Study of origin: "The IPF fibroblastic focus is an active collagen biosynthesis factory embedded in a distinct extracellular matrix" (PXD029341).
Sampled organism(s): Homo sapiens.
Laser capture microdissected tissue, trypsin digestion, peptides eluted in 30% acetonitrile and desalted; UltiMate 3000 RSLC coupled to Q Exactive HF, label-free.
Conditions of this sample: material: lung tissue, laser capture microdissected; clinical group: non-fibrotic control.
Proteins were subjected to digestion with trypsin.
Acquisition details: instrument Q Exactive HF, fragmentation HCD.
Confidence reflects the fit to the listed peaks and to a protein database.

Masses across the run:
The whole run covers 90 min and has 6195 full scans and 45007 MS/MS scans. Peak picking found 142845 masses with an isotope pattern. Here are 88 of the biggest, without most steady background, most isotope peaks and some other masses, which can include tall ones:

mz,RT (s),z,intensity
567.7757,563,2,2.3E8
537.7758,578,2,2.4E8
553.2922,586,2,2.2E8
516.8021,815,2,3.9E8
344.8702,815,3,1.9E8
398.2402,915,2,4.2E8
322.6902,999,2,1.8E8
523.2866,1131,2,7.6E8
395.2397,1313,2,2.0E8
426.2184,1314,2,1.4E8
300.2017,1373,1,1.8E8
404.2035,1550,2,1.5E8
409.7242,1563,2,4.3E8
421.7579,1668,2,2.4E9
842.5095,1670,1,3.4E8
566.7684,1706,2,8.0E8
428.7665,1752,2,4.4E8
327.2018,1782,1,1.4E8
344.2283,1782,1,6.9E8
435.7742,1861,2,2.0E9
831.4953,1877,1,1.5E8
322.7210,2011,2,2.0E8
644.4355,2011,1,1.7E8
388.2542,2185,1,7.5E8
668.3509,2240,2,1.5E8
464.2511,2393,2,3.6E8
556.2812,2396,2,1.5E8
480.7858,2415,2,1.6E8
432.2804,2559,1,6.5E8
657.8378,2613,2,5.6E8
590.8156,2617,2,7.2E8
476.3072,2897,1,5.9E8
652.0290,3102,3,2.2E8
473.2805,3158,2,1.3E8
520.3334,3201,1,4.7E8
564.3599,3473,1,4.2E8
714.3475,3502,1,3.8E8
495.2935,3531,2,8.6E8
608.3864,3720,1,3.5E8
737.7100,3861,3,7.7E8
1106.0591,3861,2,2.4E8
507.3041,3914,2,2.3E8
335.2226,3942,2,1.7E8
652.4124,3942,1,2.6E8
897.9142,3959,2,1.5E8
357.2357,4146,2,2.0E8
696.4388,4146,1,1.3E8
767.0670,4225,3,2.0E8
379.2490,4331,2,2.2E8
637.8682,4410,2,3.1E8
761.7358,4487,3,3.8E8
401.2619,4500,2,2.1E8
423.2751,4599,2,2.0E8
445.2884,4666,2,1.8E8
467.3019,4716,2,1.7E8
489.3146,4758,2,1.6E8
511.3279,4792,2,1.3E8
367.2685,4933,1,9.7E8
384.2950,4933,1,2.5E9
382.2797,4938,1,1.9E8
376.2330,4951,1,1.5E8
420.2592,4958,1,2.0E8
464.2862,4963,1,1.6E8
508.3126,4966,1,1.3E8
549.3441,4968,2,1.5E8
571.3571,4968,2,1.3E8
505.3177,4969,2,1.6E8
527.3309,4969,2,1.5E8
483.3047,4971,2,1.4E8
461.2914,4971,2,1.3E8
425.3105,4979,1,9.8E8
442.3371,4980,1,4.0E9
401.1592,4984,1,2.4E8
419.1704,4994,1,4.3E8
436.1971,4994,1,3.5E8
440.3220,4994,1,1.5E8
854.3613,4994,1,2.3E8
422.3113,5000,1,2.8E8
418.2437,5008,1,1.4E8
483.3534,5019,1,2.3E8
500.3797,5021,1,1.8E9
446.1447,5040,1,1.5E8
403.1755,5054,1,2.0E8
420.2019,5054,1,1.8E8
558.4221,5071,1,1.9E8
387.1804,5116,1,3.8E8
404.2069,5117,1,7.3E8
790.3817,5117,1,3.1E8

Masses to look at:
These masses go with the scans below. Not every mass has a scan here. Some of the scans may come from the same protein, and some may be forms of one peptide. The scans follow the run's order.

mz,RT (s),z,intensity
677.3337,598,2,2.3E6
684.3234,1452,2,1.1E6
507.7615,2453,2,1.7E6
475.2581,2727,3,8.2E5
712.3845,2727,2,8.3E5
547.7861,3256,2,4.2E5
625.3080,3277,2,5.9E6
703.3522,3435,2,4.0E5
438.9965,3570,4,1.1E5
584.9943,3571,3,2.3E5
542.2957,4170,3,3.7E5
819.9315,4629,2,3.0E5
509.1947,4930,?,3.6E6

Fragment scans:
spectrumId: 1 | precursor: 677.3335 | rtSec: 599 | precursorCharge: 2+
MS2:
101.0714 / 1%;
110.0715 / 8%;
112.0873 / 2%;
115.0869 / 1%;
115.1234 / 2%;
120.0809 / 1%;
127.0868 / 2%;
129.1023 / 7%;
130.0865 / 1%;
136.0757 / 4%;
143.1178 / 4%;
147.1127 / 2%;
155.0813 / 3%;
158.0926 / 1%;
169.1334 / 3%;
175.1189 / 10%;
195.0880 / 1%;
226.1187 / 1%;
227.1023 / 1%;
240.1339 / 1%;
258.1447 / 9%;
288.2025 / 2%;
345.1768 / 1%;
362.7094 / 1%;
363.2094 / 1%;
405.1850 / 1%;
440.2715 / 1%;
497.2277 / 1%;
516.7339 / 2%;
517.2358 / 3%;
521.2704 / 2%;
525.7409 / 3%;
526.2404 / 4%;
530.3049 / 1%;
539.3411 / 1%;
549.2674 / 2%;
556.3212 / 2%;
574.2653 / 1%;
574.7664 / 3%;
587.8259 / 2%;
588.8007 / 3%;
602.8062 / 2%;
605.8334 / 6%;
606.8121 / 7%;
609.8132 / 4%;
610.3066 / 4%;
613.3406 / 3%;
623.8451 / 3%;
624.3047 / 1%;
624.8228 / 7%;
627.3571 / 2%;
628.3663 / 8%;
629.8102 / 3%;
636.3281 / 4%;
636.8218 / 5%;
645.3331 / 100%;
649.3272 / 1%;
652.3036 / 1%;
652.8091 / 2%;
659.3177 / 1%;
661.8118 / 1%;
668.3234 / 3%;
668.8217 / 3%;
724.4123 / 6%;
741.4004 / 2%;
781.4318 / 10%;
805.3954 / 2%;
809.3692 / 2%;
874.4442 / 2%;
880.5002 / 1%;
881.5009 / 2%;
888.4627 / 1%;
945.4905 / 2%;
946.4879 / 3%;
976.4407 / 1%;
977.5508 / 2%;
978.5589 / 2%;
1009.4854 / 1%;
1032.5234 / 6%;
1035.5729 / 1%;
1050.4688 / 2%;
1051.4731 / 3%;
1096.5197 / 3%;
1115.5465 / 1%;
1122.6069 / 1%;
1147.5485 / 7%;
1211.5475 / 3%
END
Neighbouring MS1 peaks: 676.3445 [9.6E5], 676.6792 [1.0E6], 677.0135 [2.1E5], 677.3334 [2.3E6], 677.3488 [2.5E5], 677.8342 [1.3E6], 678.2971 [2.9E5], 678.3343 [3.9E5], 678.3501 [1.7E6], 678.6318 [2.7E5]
Fragment annotation: y1 (175.12), y2 (288.20), y4 (530.30), y6 (805.40), y8 (1009.49), y9 (1096.52), y10 (1211.55), b2 (258.14), b3 (345.18), b5 (549.27), y1-17 (158.09), y5-64 (613.34), y6-64 (741.40), y7-64 (888.46), y8-64 (945.49), y9-64 (1032.52), y10-64 (1147.55), b2-18 (240.13), b6-18 (659.32), b10-64 (1115.55), a1 (115.12), a5 (521.27), prec-64^2 (645.33), prec-18^2 (668.32), prec-17^2 (668.82), Q immonium (101.07), R-17 immonium (112.09), F immonium (120.08)
Proposed sequence: K[Methyl]DSGFQM[Oxidation]NQLR
ID confidence: outside chance, 35%
From: Serotransferrin (TF, P02787), if the peptide is right

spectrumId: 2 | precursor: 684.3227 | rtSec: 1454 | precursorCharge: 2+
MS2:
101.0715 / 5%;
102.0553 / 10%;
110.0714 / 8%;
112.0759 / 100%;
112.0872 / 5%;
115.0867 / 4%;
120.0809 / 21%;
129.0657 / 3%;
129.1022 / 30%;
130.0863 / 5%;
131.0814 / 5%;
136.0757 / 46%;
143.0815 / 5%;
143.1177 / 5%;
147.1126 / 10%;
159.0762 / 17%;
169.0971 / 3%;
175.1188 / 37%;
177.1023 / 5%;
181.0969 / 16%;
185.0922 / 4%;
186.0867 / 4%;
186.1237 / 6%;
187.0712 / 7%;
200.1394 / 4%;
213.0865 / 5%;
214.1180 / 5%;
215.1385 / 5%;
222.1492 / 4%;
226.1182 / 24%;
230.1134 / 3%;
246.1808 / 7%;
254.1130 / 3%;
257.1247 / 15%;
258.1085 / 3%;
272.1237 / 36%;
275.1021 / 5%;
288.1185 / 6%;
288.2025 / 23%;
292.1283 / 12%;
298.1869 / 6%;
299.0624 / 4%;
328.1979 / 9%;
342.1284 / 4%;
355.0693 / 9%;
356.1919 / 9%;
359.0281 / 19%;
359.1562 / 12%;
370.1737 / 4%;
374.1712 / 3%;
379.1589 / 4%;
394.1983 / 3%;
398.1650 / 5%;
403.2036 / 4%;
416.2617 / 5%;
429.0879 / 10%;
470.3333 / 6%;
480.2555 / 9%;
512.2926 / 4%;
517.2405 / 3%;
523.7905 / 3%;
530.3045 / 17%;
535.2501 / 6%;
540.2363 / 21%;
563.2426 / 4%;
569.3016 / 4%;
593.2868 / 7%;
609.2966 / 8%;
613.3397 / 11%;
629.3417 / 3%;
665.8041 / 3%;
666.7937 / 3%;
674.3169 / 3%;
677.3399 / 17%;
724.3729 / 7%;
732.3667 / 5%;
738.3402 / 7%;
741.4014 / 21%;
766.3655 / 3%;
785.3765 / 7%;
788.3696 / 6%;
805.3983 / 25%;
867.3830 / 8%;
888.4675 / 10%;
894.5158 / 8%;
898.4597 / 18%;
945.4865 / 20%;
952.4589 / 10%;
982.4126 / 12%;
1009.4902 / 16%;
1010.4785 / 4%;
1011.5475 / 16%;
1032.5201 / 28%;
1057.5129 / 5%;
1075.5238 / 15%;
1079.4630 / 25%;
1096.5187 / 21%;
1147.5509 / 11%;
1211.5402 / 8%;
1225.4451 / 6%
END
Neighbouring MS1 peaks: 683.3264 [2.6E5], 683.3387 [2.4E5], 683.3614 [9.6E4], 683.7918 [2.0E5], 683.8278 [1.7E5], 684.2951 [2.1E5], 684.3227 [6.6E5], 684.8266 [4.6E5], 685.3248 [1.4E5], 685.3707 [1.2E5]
Fragment annotation: y1 (175.12), y2 (288.20), y3 (416.26), y4 (530.30), y5 (677.34), y6 (805.40), y6^2 (403.20), y7 (952.46), y8 (1009.49), y9 (1096.52), y10 (1211.54), b2 (272.12), b3 (359.16), b5 (563.24), y4-18 (512.29), y5-64 (613.34), y6-64 (741.40), y6-17 (788.37), y7-64 (888.47), y8-64 (945.49), y9-64 (1032.52), y10-64 (1147.55), b2-18 (254.11), b3-17 (342.13), b4-18 (398.17), a1 (129.10), a5 (535.25), internal SGF (292.13), internal NQL (356.19), Q immonium (101.07), R-17 immonium (112.09), F immonium (120.08)
Proposed sequence: K[Formyl]DSGFQM[Oxidation]NQLR
ID confidence: probable, 85%
From: Serotransferrin (TF, P02787)

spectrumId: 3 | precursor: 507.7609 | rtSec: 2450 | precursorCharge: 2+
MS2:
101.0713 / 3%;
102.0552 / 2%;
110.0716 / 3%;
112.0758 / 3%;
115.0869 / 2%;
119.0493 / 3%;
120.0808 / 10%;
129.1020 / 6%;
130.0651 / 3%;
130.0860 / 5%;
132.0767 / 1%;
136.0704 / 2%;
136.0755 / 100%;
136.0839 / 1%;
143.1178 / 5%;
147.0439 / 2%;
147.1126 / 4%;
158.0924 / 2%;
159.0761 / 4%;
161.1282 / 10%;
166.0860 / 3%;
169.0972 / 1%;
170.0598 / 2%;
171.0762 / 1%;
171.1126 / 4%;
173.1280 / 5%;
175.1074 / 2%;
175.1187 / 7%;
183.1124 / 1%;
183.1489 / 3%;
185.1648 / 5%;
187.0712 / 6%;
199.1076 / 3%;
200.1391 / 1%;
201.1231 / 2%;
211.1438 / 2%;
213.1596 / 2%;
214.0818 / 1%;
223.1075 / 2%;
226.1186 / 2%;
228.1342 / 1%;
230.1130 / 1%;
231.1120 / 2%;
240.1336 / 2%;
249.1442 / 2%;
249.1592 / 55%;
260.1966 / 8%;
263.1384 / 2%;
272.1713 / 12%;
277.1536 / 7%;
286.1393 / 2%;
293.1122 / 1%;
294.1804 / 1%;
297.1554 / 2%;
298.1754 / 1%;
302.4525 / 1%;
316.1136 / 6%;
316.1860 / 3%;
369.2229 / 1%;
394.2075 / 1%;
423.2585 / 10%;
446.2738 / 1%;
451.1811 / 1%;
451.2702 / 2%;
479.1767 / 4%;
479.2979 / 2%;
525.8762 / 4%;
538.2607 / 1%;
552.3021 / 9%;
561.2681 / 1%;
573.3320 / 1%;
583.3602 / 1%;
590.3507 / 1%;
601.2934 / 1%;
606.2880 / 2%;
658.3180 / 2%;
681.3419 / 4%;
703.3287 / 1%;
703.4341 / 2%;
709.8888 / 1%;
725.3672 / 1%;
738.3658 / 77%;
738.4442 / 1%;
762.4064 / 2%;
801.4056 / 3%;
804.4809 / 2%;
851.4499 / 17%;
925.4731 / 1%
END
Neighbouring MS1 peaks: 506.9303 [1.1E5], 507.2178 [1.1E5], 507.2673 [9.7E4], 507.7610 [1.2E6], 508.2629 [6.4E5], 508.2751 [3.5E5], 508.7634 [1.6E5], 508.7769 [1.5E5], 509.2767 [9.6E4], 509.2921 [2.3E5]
Fragment annotation: nothing assigned
Proposed sequence: unidentified

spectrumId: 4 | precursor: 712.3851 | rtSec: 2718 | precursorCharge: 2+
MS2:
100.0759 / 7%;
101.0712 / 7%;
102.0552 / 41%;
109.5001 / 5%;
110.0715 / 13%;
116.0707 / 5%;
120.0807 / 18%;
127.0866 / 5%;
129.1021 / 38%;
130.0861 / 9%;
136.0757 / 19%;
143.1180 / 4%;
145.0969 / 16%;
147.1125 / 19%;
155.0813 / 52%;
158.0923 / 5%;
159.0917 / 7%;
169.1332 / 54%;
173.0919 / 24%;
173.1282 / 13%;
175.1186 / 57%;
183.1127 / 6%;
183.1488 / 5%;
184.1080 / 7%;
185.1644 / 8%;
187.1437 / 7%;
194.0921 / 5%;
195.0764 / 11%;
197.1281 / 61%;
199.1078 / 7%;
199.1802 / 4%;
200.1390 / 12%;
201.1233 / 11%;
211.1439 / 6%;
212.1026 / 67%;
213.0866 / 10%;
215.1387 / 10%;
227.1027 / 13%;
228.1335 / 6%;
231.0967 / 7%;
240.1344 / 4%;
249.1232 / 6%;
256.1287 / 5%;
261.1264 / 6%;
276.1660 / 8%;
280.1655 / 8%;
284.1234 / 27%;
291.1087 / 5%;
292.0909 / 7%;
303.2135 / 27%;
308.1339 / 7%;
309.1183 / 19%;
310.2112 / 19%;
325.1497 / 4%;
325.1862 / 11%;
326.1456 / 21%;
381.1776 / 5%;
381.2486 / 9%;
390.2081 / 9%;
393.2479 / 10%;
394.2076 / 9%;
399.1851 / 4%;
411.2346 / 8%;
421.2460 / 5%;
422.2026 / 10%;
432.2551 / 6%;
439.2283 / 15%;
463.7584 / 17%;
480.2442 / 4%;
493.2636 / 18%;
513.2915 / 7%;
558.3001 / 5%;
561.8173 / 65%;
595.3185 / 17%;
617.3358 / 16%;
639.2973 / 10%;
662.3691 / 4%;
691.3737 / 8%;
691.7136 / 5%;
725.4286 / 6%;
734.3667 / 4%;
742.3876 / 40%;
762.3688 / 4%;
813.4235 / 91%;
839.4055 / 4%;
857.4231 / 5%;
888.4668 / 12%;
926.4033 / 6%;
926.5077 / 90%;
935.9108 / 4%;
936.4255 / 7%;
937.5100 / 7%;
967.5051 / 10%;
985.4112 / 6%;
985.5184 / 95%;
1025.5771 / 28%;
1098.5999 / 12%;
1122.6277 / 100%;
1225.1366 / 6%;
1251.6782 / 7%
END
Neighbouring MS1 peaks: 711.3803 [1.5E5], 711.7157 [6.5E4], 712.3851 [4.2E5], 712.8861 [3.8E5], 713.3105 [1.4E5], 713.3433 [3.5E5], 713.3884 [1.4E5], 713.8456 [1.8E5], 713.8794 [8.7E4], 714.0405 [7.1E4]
Fragment annotation: y1 (175.12), y2 (303.21), y3 (432.26), y4 (595.32), y5 (742.39), y6 (813.42), y7 (926.51), y7^2 (463.76), y8 (1025.58), y8^2 (513.29), y9 (1122.63), y9^2 (561.82), y10 (1251.68), b2 (173.09), b4 (399.19), y1-17 (158.09), y10-18^2 (617.34), b2-18 (155.08), b3-18 (284.12), b4-18 (381.18), b5-18 (480.24), a2 (145.10), internal PV-28 (169.13), internal PV (197.13), internal EP-28 (199.11), internal TE-18 (213.09), internal EP (227.10), internal TE (231.10), internal PVI (310.21), internal PVIA (381.25), E immonium (102.06), F immonium (120.08), Y immonium (136.08)
Proposed sequence: ATEPVIAFYEKR
ID confidence: secure, 99%
From: Adenylate kinase isoenzyme 1 (AK1, P00568)
Likely also present: NPNLPPETVDSLK (2+, m/z 712.38): y1 (147.11), b2 (212.10), b3 (326.15), b4 (439.23), y6 (662.37), y8 (888.47), y9 (985.52), y10 (1098.60)

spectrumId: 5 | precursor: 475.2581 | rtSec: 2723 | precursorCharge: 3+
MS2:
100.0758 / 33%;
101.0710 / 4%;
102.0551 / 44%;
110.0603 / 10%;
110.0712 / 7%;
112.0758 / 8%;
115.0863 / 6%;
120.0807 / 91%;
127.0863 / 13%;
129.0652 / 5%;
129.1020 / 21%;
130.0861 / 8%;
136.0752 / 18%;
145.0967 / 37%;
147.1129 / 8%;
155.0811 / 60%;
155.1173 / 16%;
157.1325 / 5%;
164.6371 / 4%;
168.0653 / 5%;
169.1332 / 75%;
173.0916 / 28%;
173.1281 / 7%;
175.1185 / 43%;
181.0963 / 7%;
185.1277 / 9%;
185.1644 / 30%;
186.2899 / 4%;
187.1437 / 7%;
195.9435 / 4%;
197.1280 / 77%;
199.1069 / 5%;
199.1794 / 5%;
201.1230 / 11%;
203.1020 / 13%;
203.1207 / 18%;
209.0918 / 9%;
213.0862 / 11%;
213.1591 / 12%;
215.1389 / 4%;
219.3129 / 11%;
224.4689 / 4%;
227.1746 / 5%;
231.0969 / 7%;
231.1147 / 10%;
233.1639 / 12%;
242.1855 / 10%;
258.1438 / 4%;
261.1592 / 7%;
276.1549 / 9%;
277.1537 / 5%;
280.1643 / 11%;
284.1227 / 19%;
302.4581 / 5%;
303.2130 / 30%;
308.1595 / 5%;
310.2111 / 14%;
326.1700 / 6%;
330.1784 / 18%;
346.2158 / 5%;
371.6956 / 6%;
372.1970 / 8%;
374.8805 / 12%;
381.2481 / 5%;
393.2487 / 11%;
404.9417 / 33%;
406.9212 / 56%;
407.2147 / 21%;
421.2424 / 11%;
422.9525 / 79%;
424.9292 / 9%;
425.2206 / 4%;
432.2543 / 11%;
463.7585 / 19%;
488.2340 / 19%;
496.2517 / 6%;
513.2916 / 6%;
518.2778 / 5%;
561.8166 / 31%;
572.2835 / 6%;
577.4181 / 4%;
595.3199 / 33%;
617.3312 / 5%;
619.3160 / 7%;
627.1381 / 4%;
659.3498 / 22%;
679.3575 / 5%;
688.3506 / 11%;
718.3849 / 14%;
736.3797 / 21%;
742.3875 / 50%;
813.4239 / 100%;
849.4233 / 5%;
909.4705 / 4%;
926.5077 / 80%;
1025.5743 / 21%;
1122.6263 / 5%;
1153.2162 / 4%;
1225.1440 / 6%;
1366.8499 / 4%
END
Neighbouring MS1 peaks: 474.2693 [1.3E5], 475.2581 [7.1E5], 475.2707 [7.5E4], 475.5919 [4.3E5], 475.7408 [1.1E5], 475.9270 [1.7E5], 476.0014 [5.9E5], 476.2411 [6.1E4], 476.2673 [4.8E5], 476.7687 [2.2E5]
Same neutral mass as scan 4, at another charge and at about the same time. Shared peaks include that scan's y5, y6, y7, y7^2, y8, y8^2, y9 and y9^2.
Fragment annotation: y1 (175.12), y2 (303.21), y3 (432.25), y4 (595.32), y5 (742.39), y5^2 (371.70), y6 (813.42), y6^2 (407.21), y7 (926.51), y7^2 (463.76), y8 (1025.57), y8^2 (513.29), y9 (1122.63), y9^2 (561.82), y9^3 (374.88), b2 (173.09), y10-18^2 (617.33), b2-18 (155.08), b3-18 (284.12), a2 (145.10), internal IA-28 (157.13), internal PV-28 (169.13), internal IA (185.13), internal VI-28 (185.16), internal PV (197.13), internal TE-28 (203.10), internal TE-18 (213.09), internal VI (213.16), internal TE (231.10), internal EK (258.14), internal EPV-18 (308.16), internal PVI (310.21), internal EPV (326.17), internal PVIA (381.25), E immonium (102.06), F immonium (120.08), Y immonium (136.08)
Proposed sequence: ATEPVIAFYEKR
ID confidence: secure, 99%
From: Adenylate kinase isoenzyme 1 (AK1, P00568)

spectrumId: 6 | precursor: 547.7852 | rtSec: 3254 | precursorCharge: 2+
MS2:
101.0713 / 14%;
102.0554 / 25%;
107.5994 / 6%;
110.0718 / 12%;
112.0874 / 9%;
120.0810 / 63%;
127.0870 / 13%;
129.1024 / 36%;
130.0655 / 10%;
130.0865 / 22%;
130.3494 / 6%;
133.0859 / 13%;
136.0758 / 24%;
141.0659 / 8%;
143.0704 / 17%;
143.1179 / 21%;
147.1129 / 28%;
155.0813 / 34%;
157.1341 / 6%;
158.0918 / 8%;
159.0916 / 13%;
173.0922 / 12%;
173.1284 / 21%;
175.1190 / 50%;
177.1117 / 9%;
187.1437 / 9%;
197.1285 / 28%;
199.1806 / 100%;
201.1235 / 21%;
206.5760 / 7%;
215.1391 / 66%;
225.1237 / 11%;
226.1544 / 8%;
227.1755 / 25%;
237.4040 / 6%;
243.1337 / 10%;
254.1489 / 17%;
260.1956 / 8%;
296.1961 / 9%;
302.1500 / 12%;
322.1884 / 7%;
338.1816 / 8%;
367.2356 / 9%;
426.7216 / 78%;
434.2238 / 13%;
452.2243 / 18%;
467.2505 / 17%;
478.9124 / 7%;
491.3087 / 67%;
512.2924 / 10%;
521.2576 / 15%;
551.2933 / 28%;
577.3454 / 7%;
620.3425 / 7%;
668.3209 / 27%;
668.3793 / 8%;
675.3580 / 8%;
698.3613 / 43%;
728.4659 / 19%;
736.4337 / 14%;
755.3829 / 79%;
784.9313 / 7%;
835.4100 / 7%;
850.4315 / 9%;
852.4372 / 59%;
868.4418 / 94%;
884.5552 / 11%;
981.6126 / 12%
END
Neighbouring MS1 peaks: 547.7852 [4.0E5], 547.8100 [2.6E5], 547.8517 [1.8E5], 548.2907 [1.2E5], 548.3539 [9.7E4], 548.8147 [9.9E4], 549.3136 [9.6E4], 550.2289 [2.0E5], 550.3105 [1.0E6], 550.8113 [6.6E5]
Fragment annotation: y1 (175.12), y2 (338.18), y3 (452.22), y4 (551.29), y5 (698.36), y6 (755.38), y7 (852.44), y7^2 (426.72), b2 (243.13), y1-17 (158.09), y7-17 (835.41), b2-18 (225.12), a1 (102.06), a2 (215.14), internal PGF (302.15), R-17 immonium (112.09), F immonium (120.08), Y immonium (136.08)
Proposed sequence: ELPGFVNYR
ID confidence: secure, 99%
From: Interferon-induced GTP-binding protein Mx1 (MX1, P20591)

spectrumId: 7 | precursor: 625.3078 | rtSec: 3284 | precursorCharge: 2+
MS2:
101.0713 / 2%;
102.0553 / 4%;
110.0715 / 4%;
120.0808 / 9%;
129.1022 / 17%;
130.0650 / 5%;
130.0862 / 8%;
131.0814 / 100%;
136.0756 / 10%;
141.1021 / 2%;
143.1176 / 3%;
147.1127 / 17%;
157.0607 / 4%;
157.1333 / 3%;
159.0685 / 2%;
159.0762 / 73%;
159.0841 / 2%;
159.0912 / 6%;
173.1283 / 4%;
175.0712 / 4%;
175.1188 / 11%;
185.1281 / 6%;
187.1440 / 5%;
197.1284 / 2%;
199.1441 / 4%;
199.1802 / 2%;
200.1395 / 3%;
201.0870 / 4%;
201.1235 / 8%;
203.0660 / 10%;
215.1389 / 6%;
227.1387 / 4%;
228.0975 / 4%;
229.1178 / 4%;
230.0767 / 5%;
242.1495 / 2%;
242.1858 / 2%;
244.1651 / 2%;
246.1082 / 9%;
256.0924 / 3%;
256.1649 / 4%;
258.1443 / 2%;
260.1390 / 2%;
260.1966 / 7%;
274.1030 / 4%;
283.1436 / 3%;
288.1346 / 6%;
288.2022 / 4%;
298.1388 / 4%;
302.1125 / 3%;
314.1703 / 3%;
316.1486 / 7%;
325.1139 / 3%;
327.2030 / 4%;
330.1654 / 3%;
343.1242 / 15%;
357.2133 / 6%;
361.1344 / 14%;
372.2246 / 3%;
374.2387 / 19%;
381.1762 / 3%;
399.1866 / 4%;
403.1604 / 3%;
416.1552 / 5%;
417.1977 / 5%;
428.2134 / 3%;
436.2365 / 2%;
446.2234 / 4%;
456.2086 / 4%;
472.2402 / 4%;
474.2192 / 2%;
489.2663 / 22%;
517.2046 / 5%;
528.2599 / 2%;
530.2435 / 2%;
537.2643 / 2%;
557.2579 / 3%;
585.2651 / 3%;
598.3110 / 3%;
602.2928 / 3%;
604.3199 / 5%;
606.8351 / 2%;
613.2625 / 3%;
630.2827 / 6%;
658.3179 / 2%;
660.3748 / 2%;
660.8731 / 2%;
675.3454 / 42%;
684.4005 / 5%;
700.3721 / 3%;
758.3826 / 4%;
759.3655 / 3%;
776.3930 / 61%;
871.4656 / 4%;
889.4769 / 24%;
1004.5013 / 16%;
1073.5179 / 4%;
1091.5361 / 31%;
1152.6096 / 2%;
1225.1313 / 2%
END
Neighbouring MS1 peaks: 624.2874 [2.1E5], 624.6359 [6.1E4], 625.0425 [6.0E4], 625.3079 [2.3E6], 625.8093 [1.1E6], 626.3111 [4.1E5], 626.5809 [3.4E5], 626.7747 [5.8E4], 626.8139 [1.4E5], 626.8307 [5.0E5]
Fragment annotation: y1 (147.11), y2 (260.20), y3 (374.24), y4 (489.27), y5 (675.35), y6 (776.39), y7 (889.48), y8 (1004.50), y9 (1091.54), b2 (159.08), b3 (246.11), b4 (361.13), b5 (474.22), y1-18 (129.10), y1-17 (130.09), y2-18 (242.19), y3-17 (357.21), y4-17 (472.24), y5-17 (658.32), y6-18 (758.38), y6-17 (759.37), y7-18 (871.47), y7-18^2 (436.24), y9-18 (1073.52), y9-18^2 (537.26), b3-18 (228.10), b4-18 (343.12), b5-18 (456.21), b6-18 (557.26), a2 (131.08), a5 (446.22), internal SD-28 (175.07), internal LT-28 (187.14), internal LT-18 (197.13), internal DL-28 (201.12), internal SD (203.07), internal LT (215.14), internal DL (229.12), internal DN (230.08), internal ASD-18 (256.09), internal TW-28 (260.14), internal ASD (274.10), internal TW (288.13), internal SDL-18 (298.14), internal WD (302.11), internal SDL (316.15), internal DLT (330.17), internal TWD (403.16), internal WDN (416.16), internal SDLT (417.20), internal TWDN (517.20), W immonium (159.09)
Proposed sequence: SASDLTWDNLK
ID confidence: secure, 99%
From: Serotransferrin (TF, P02787)

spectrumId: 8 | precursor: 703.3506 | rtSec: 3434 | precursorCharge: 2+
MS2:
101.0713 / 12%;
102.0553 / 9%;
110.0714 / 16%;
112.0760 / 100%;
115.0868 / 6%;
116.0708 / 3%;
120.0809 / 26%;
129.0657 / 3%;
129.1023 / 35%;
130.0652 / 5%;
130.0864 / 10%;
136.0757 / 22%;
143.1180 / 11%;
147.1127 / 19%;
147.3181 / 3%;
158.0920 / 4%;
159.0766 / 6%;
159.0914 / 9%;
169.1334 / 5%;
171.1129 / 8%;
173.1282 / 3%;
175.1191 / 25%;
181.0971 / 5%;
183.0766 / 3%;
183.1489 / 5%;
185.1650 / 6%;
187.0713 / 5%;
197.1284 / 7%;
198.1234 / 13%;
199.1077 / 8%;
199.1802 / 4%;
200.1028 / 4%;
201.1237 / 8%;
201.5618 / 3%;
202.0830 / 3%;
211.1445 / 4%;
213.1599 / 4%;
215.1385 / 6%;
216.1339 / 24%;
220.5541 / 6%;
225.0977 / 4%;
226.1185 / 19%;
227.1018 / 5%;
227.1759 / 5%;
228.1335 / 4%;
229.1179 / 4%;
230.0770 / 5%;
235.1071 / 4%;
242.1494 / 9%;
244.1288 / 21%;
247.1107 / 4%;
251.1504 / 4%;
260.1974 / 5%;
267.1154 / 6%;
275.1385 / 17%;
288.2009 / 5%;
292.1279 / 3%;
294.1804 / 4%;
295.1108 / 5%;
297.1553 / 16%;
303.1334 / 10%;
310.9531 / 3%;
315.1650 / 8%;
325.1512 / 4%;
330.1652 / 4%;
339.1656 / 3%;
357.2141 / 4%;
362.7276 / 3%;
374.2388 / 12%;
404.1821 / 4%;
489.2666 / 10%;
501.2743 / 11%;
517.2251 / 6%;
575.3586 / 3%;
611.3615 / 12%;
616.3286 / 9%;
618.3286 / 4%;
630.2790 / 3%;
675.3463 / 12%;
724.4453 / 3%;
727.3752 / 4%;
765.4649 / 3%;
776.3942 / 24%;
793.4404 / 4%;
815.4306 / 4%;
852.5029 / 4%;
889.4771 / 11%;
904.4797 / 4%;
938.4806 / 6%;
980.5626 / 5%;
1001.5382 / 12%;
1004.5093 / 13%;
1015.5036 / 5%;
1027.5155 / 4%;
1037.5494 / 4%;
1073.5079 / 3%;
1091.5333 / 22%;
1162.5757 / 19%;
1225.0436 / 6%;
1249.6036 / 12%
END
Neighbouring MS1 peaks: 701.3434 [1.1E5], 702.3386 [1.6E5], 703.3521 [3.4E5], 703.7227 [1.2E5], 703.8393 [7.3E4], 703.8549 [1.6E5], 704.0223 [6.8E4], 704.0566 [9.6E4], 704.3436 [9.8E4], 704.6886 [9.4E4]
Relative to scan 7, this peptide measures about 156.09 Da heavier. Shared peaks include scan 7's y2, y3, y4, y5, y6, y7, y8 and y9. Shifted by that mass: scan 7's b2 to 315.17 (b3 here), b4 to 517.23 (b5 here).
Fragment annotation: y1 (147.11), y2 (260.20), y3 (374.24), y4 (489.27), y5 (675.35), y6 (776.39), y7 (889.48), y8 (1004.51), y9 (1091.53), y10 (1162.58), y11 (1249.60), b2 (244.13), b3 (315.17), b5 (517.23), y1-17 (130.09), y3-17 (357.21), b2-18 (226.12), b2-17 (227.10), b3-18 (297.16), a1 (129.10), a2 (216.13), internal DLT (330.17), W immonium (159.09)
Proposed sequence: K[Formyl]SASDLTWDNLK
ID confidence: probable, 90%
From: Serotransferrin (TF, P02787)

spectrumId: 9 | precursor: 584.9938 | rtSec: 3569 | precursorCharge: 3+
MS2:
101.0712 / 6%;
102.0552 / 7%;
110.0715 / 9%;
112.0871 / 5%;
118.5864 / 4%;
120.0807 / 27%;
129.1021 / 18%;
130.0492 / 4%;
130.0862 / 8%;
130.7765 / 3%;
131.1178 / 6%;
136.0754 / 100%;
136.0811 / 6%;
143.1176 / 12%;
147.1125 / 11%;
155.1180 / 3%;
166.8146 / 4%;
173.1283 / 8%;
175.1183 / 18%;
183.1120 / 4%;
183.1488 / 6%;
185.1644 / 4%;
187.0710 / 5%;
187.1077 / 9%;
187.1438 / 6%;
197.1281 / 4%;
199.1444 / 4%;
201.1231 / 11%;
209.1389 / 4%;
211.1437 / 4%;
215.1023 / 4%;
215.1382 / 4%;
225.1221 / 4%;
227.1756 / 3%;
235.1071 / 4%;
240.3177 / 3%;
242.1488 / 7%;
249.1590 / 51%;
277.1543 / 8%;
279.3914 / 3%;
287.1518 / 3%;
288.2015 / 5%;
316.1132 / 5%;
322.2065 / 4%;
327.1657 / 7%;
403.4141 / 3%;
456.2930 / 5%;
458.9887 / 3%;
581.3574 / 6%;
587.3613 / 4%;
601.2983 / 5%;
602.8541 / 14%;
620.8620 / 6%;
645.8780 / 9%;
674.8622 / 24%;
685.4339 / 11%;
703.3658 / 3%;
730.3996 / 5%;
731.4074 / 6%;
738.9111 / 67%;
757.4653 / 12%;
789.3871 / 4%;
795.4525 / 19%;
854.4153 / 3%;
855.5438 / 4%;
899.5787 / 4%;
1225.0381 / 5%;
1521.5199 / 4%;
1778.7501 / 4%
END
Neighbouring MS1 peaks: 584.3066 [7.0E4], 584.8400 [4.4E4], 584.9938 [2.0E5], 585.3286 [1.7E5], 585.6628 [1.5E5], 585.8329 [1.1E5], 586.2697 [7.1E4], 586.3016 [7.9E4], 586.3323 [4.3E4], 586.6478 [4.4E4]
Fragment annotation: y1 (147.11), y5 (587.36), y7 (757.47), y8 (899.58), y10^2 (581.36), y11^2 (645.88), y13^2 (738.91), y14^2 (795.45), b2 (277.15), y1-18 (129.10), y1-17 (130.09), y13-17^2 (730.40), a2 (249.16), internal GE (187.07), internal GEE (316.11), E immonium (102.06), R-17 immonium (112.09), Y immonium (136.08)
Proposed sequence: YLGEEYVK[Methyl]AVGNLRK
ID confidence: probable, 90%
From: Serotransferrin (TF, P02787)

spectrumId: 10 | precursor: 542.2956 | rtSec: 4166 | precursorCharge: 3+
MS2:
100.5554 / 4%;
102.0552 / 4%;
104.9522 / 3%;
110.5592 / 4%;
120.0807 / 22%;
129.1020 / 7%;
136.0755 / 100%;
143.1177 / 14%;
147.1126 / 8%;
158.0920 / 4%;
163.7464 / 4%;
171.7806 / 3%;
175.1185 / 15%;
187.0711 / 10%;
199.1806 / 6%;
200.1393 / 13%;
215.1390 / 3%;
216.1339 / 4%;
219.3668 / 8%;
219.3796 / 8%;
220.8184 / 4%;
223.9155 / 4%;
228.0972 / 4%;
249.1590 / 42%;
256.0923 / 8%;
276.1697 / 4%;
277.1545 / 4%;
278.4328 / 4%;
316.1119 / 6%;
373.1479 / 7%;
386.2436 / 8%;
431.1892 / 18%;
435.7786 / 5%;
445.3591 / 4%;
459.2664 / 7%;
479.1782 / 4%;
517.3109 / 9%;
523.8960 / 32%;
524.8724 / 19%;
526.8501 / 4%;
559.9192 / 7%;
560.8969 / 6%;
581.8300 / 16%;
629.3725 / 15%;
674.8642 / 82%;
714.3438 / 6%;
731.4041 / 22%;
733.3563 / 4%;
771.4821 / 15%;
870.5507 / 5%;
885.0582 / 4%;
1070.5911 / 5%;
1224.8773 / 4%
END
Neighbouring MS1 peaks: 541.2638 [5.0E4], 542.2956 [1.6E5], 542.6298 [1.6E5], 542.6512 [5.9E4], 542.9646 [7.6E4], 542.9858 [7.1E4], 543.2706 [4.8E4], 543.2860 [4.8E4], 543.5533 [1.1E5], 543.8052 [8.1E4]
Compared with scan 9, this peptide measures about 128.09 Da lighter. The peaks in common include that scan's b2. Shifted by that mass, divided by the ion's charge: that scan's y5 to 459.27 (y4 here), y7 to 629.37 (y6 here), y8 to 771.48 (y7 here), y10^2 to 517.31 (y9^2 here), y11^2 to 581.83 (y10^2 here).
Fragment annotation: y1 (175.12), y4 (459.27), y6 (629.37), y7 (771.48), y7^2 (386.24), y8 (870.55), y8^2 (435.78), y9^2 (517.31), y10^2 (581.83), y12^2 (674.86), y13^2 (731.40), b2 (277.15), y1-17 (158.09), a2 (249.16), internal GE (187.07), internal GEE (316.11), internal GEEY (479.18), E immonium (102.06), Y immonium (136.08)
Proposed sequence: YLGEEYVK[Methyl]AVGNLR
ID confidence: probable, 90%
From: Serotransferrin (TF, P02787)

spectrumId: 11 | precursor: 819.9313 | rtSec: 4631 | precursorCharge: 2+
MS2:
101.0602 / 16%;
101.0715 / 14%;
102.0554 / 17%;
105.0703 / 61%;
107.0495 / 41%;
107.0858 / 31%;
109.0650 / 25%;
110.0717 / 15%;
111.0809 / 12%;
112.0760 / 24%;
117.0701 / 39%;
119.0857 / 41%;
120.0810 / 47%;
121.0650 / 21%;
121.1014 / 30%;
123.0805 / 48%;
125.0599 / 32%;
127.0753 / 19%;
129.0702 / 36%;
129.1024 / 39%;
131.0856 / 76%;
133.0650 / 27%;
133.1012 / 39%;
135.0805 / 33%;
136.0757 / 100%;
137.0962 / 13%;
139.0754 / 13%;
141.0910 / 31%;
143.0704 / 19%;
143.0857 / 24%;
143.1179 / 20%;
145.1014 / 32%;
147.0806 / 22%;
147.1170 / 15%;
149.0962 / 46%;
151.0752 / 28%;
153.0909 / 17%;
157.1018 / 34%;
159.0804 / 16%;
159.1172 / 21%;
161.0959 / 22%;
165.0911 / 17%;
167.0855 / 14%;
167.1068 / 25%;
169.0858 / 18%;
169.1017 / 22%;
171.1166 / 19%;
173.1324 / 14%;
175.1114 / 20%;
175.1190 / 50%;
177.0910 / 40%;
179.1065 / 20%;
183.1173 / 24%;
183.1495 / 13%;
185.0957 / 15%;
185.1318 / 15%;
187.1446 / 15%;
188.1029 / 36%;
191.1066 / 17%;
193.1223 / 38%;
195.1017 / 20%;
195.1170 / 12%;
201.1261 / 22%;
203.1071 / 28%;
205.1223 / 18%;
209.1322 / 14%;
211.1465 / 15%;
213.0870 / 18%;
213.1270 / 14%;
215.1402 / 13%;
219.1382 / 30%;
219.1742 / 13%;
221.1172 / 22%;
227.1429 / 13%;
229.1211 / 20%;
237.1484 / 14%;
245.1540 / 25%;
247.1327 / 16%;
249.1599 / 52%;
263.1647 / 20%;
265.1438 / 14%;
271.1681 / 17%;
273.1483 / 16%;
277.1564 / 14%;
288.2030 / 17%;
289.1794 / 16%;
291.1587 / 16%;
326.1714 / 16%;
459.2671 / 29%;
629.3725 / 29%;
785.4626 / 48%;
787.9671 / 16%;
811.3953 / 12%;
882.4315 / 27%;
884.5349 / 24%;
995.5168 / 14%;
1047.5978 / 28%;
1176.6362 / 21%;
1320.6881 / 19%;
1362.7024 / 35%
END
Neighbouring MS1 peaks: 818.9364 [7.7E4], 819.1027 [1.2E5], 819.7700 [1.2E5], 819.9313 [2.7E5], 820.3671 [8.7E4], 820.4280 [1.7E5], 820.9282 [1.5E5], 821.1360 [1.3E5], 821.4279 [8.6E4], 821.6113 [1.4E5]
Relative to scan 10, this peptide measures about 13.98 Da heavier. Recurring here: that scan's b2, y1, y4 and y6. Shifted by that mass: that scan's y7 to 785.46, y8 to 884.53.
Fragment annotation: y1 (175.12), y2 (288.20), y4 (459.27), y6 (629.37), y7 (785.46), y8 (884.53), y9 (1047.60), y10 (1176.64), y12 (1362.70), b2 (277.16), a2 (249.16), E immonium (102.06), Y immonium (136.08)
Proposed sequence: YLGEEYVK[Formyl]AVGNLR
ID confidence: favoured, 75%
From: Serotransferrin (TF, P02787), if the peptide is right

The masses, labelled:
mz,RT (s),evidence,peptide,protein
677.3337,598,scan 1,K[Methyl]DSGFQM[Oxidation]NQLR (only a guess),"TF, if the peptide is right"
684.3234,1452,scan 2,K[Formyl]DSGFQM[Oxidation]NQLR,TF
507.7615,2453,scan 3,no label,-
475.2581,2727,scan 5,ATEPVIAFYEKR,AK1
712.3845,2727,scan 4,ATEPVIAFYEKR,AK1
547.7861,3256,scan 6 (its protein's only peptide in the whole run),ELPGFVNYR,MX1 (rests on one peptide)
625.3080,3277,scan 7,SASDLTWDNLK,TF
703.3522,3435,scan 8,K[Formyl]SASDLTWDNLK,TF
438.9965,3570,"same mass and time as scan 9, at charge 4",YLGEEYVK[Methyl]AVGNLRK,TF
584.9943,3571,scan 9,YLGEEYVK[Methyl]AVGNLRK,TF
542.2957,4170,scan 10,YLGEEYVK[Methyl]AVGNLR,TF
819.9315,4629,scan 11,YLGEEYVK[Formyl]AVGNLR (uncertain),"TF, if the peptide is right"
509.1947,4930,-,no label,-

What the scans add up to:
- Scans 2, 7, 8, 9 and 10: 5 peptides of Serotransferrin (TF, P02787). These scans cover residues 122-132, 453-464 and 669-683 of its 698 residues. Scans 1 and 11 may belong here too.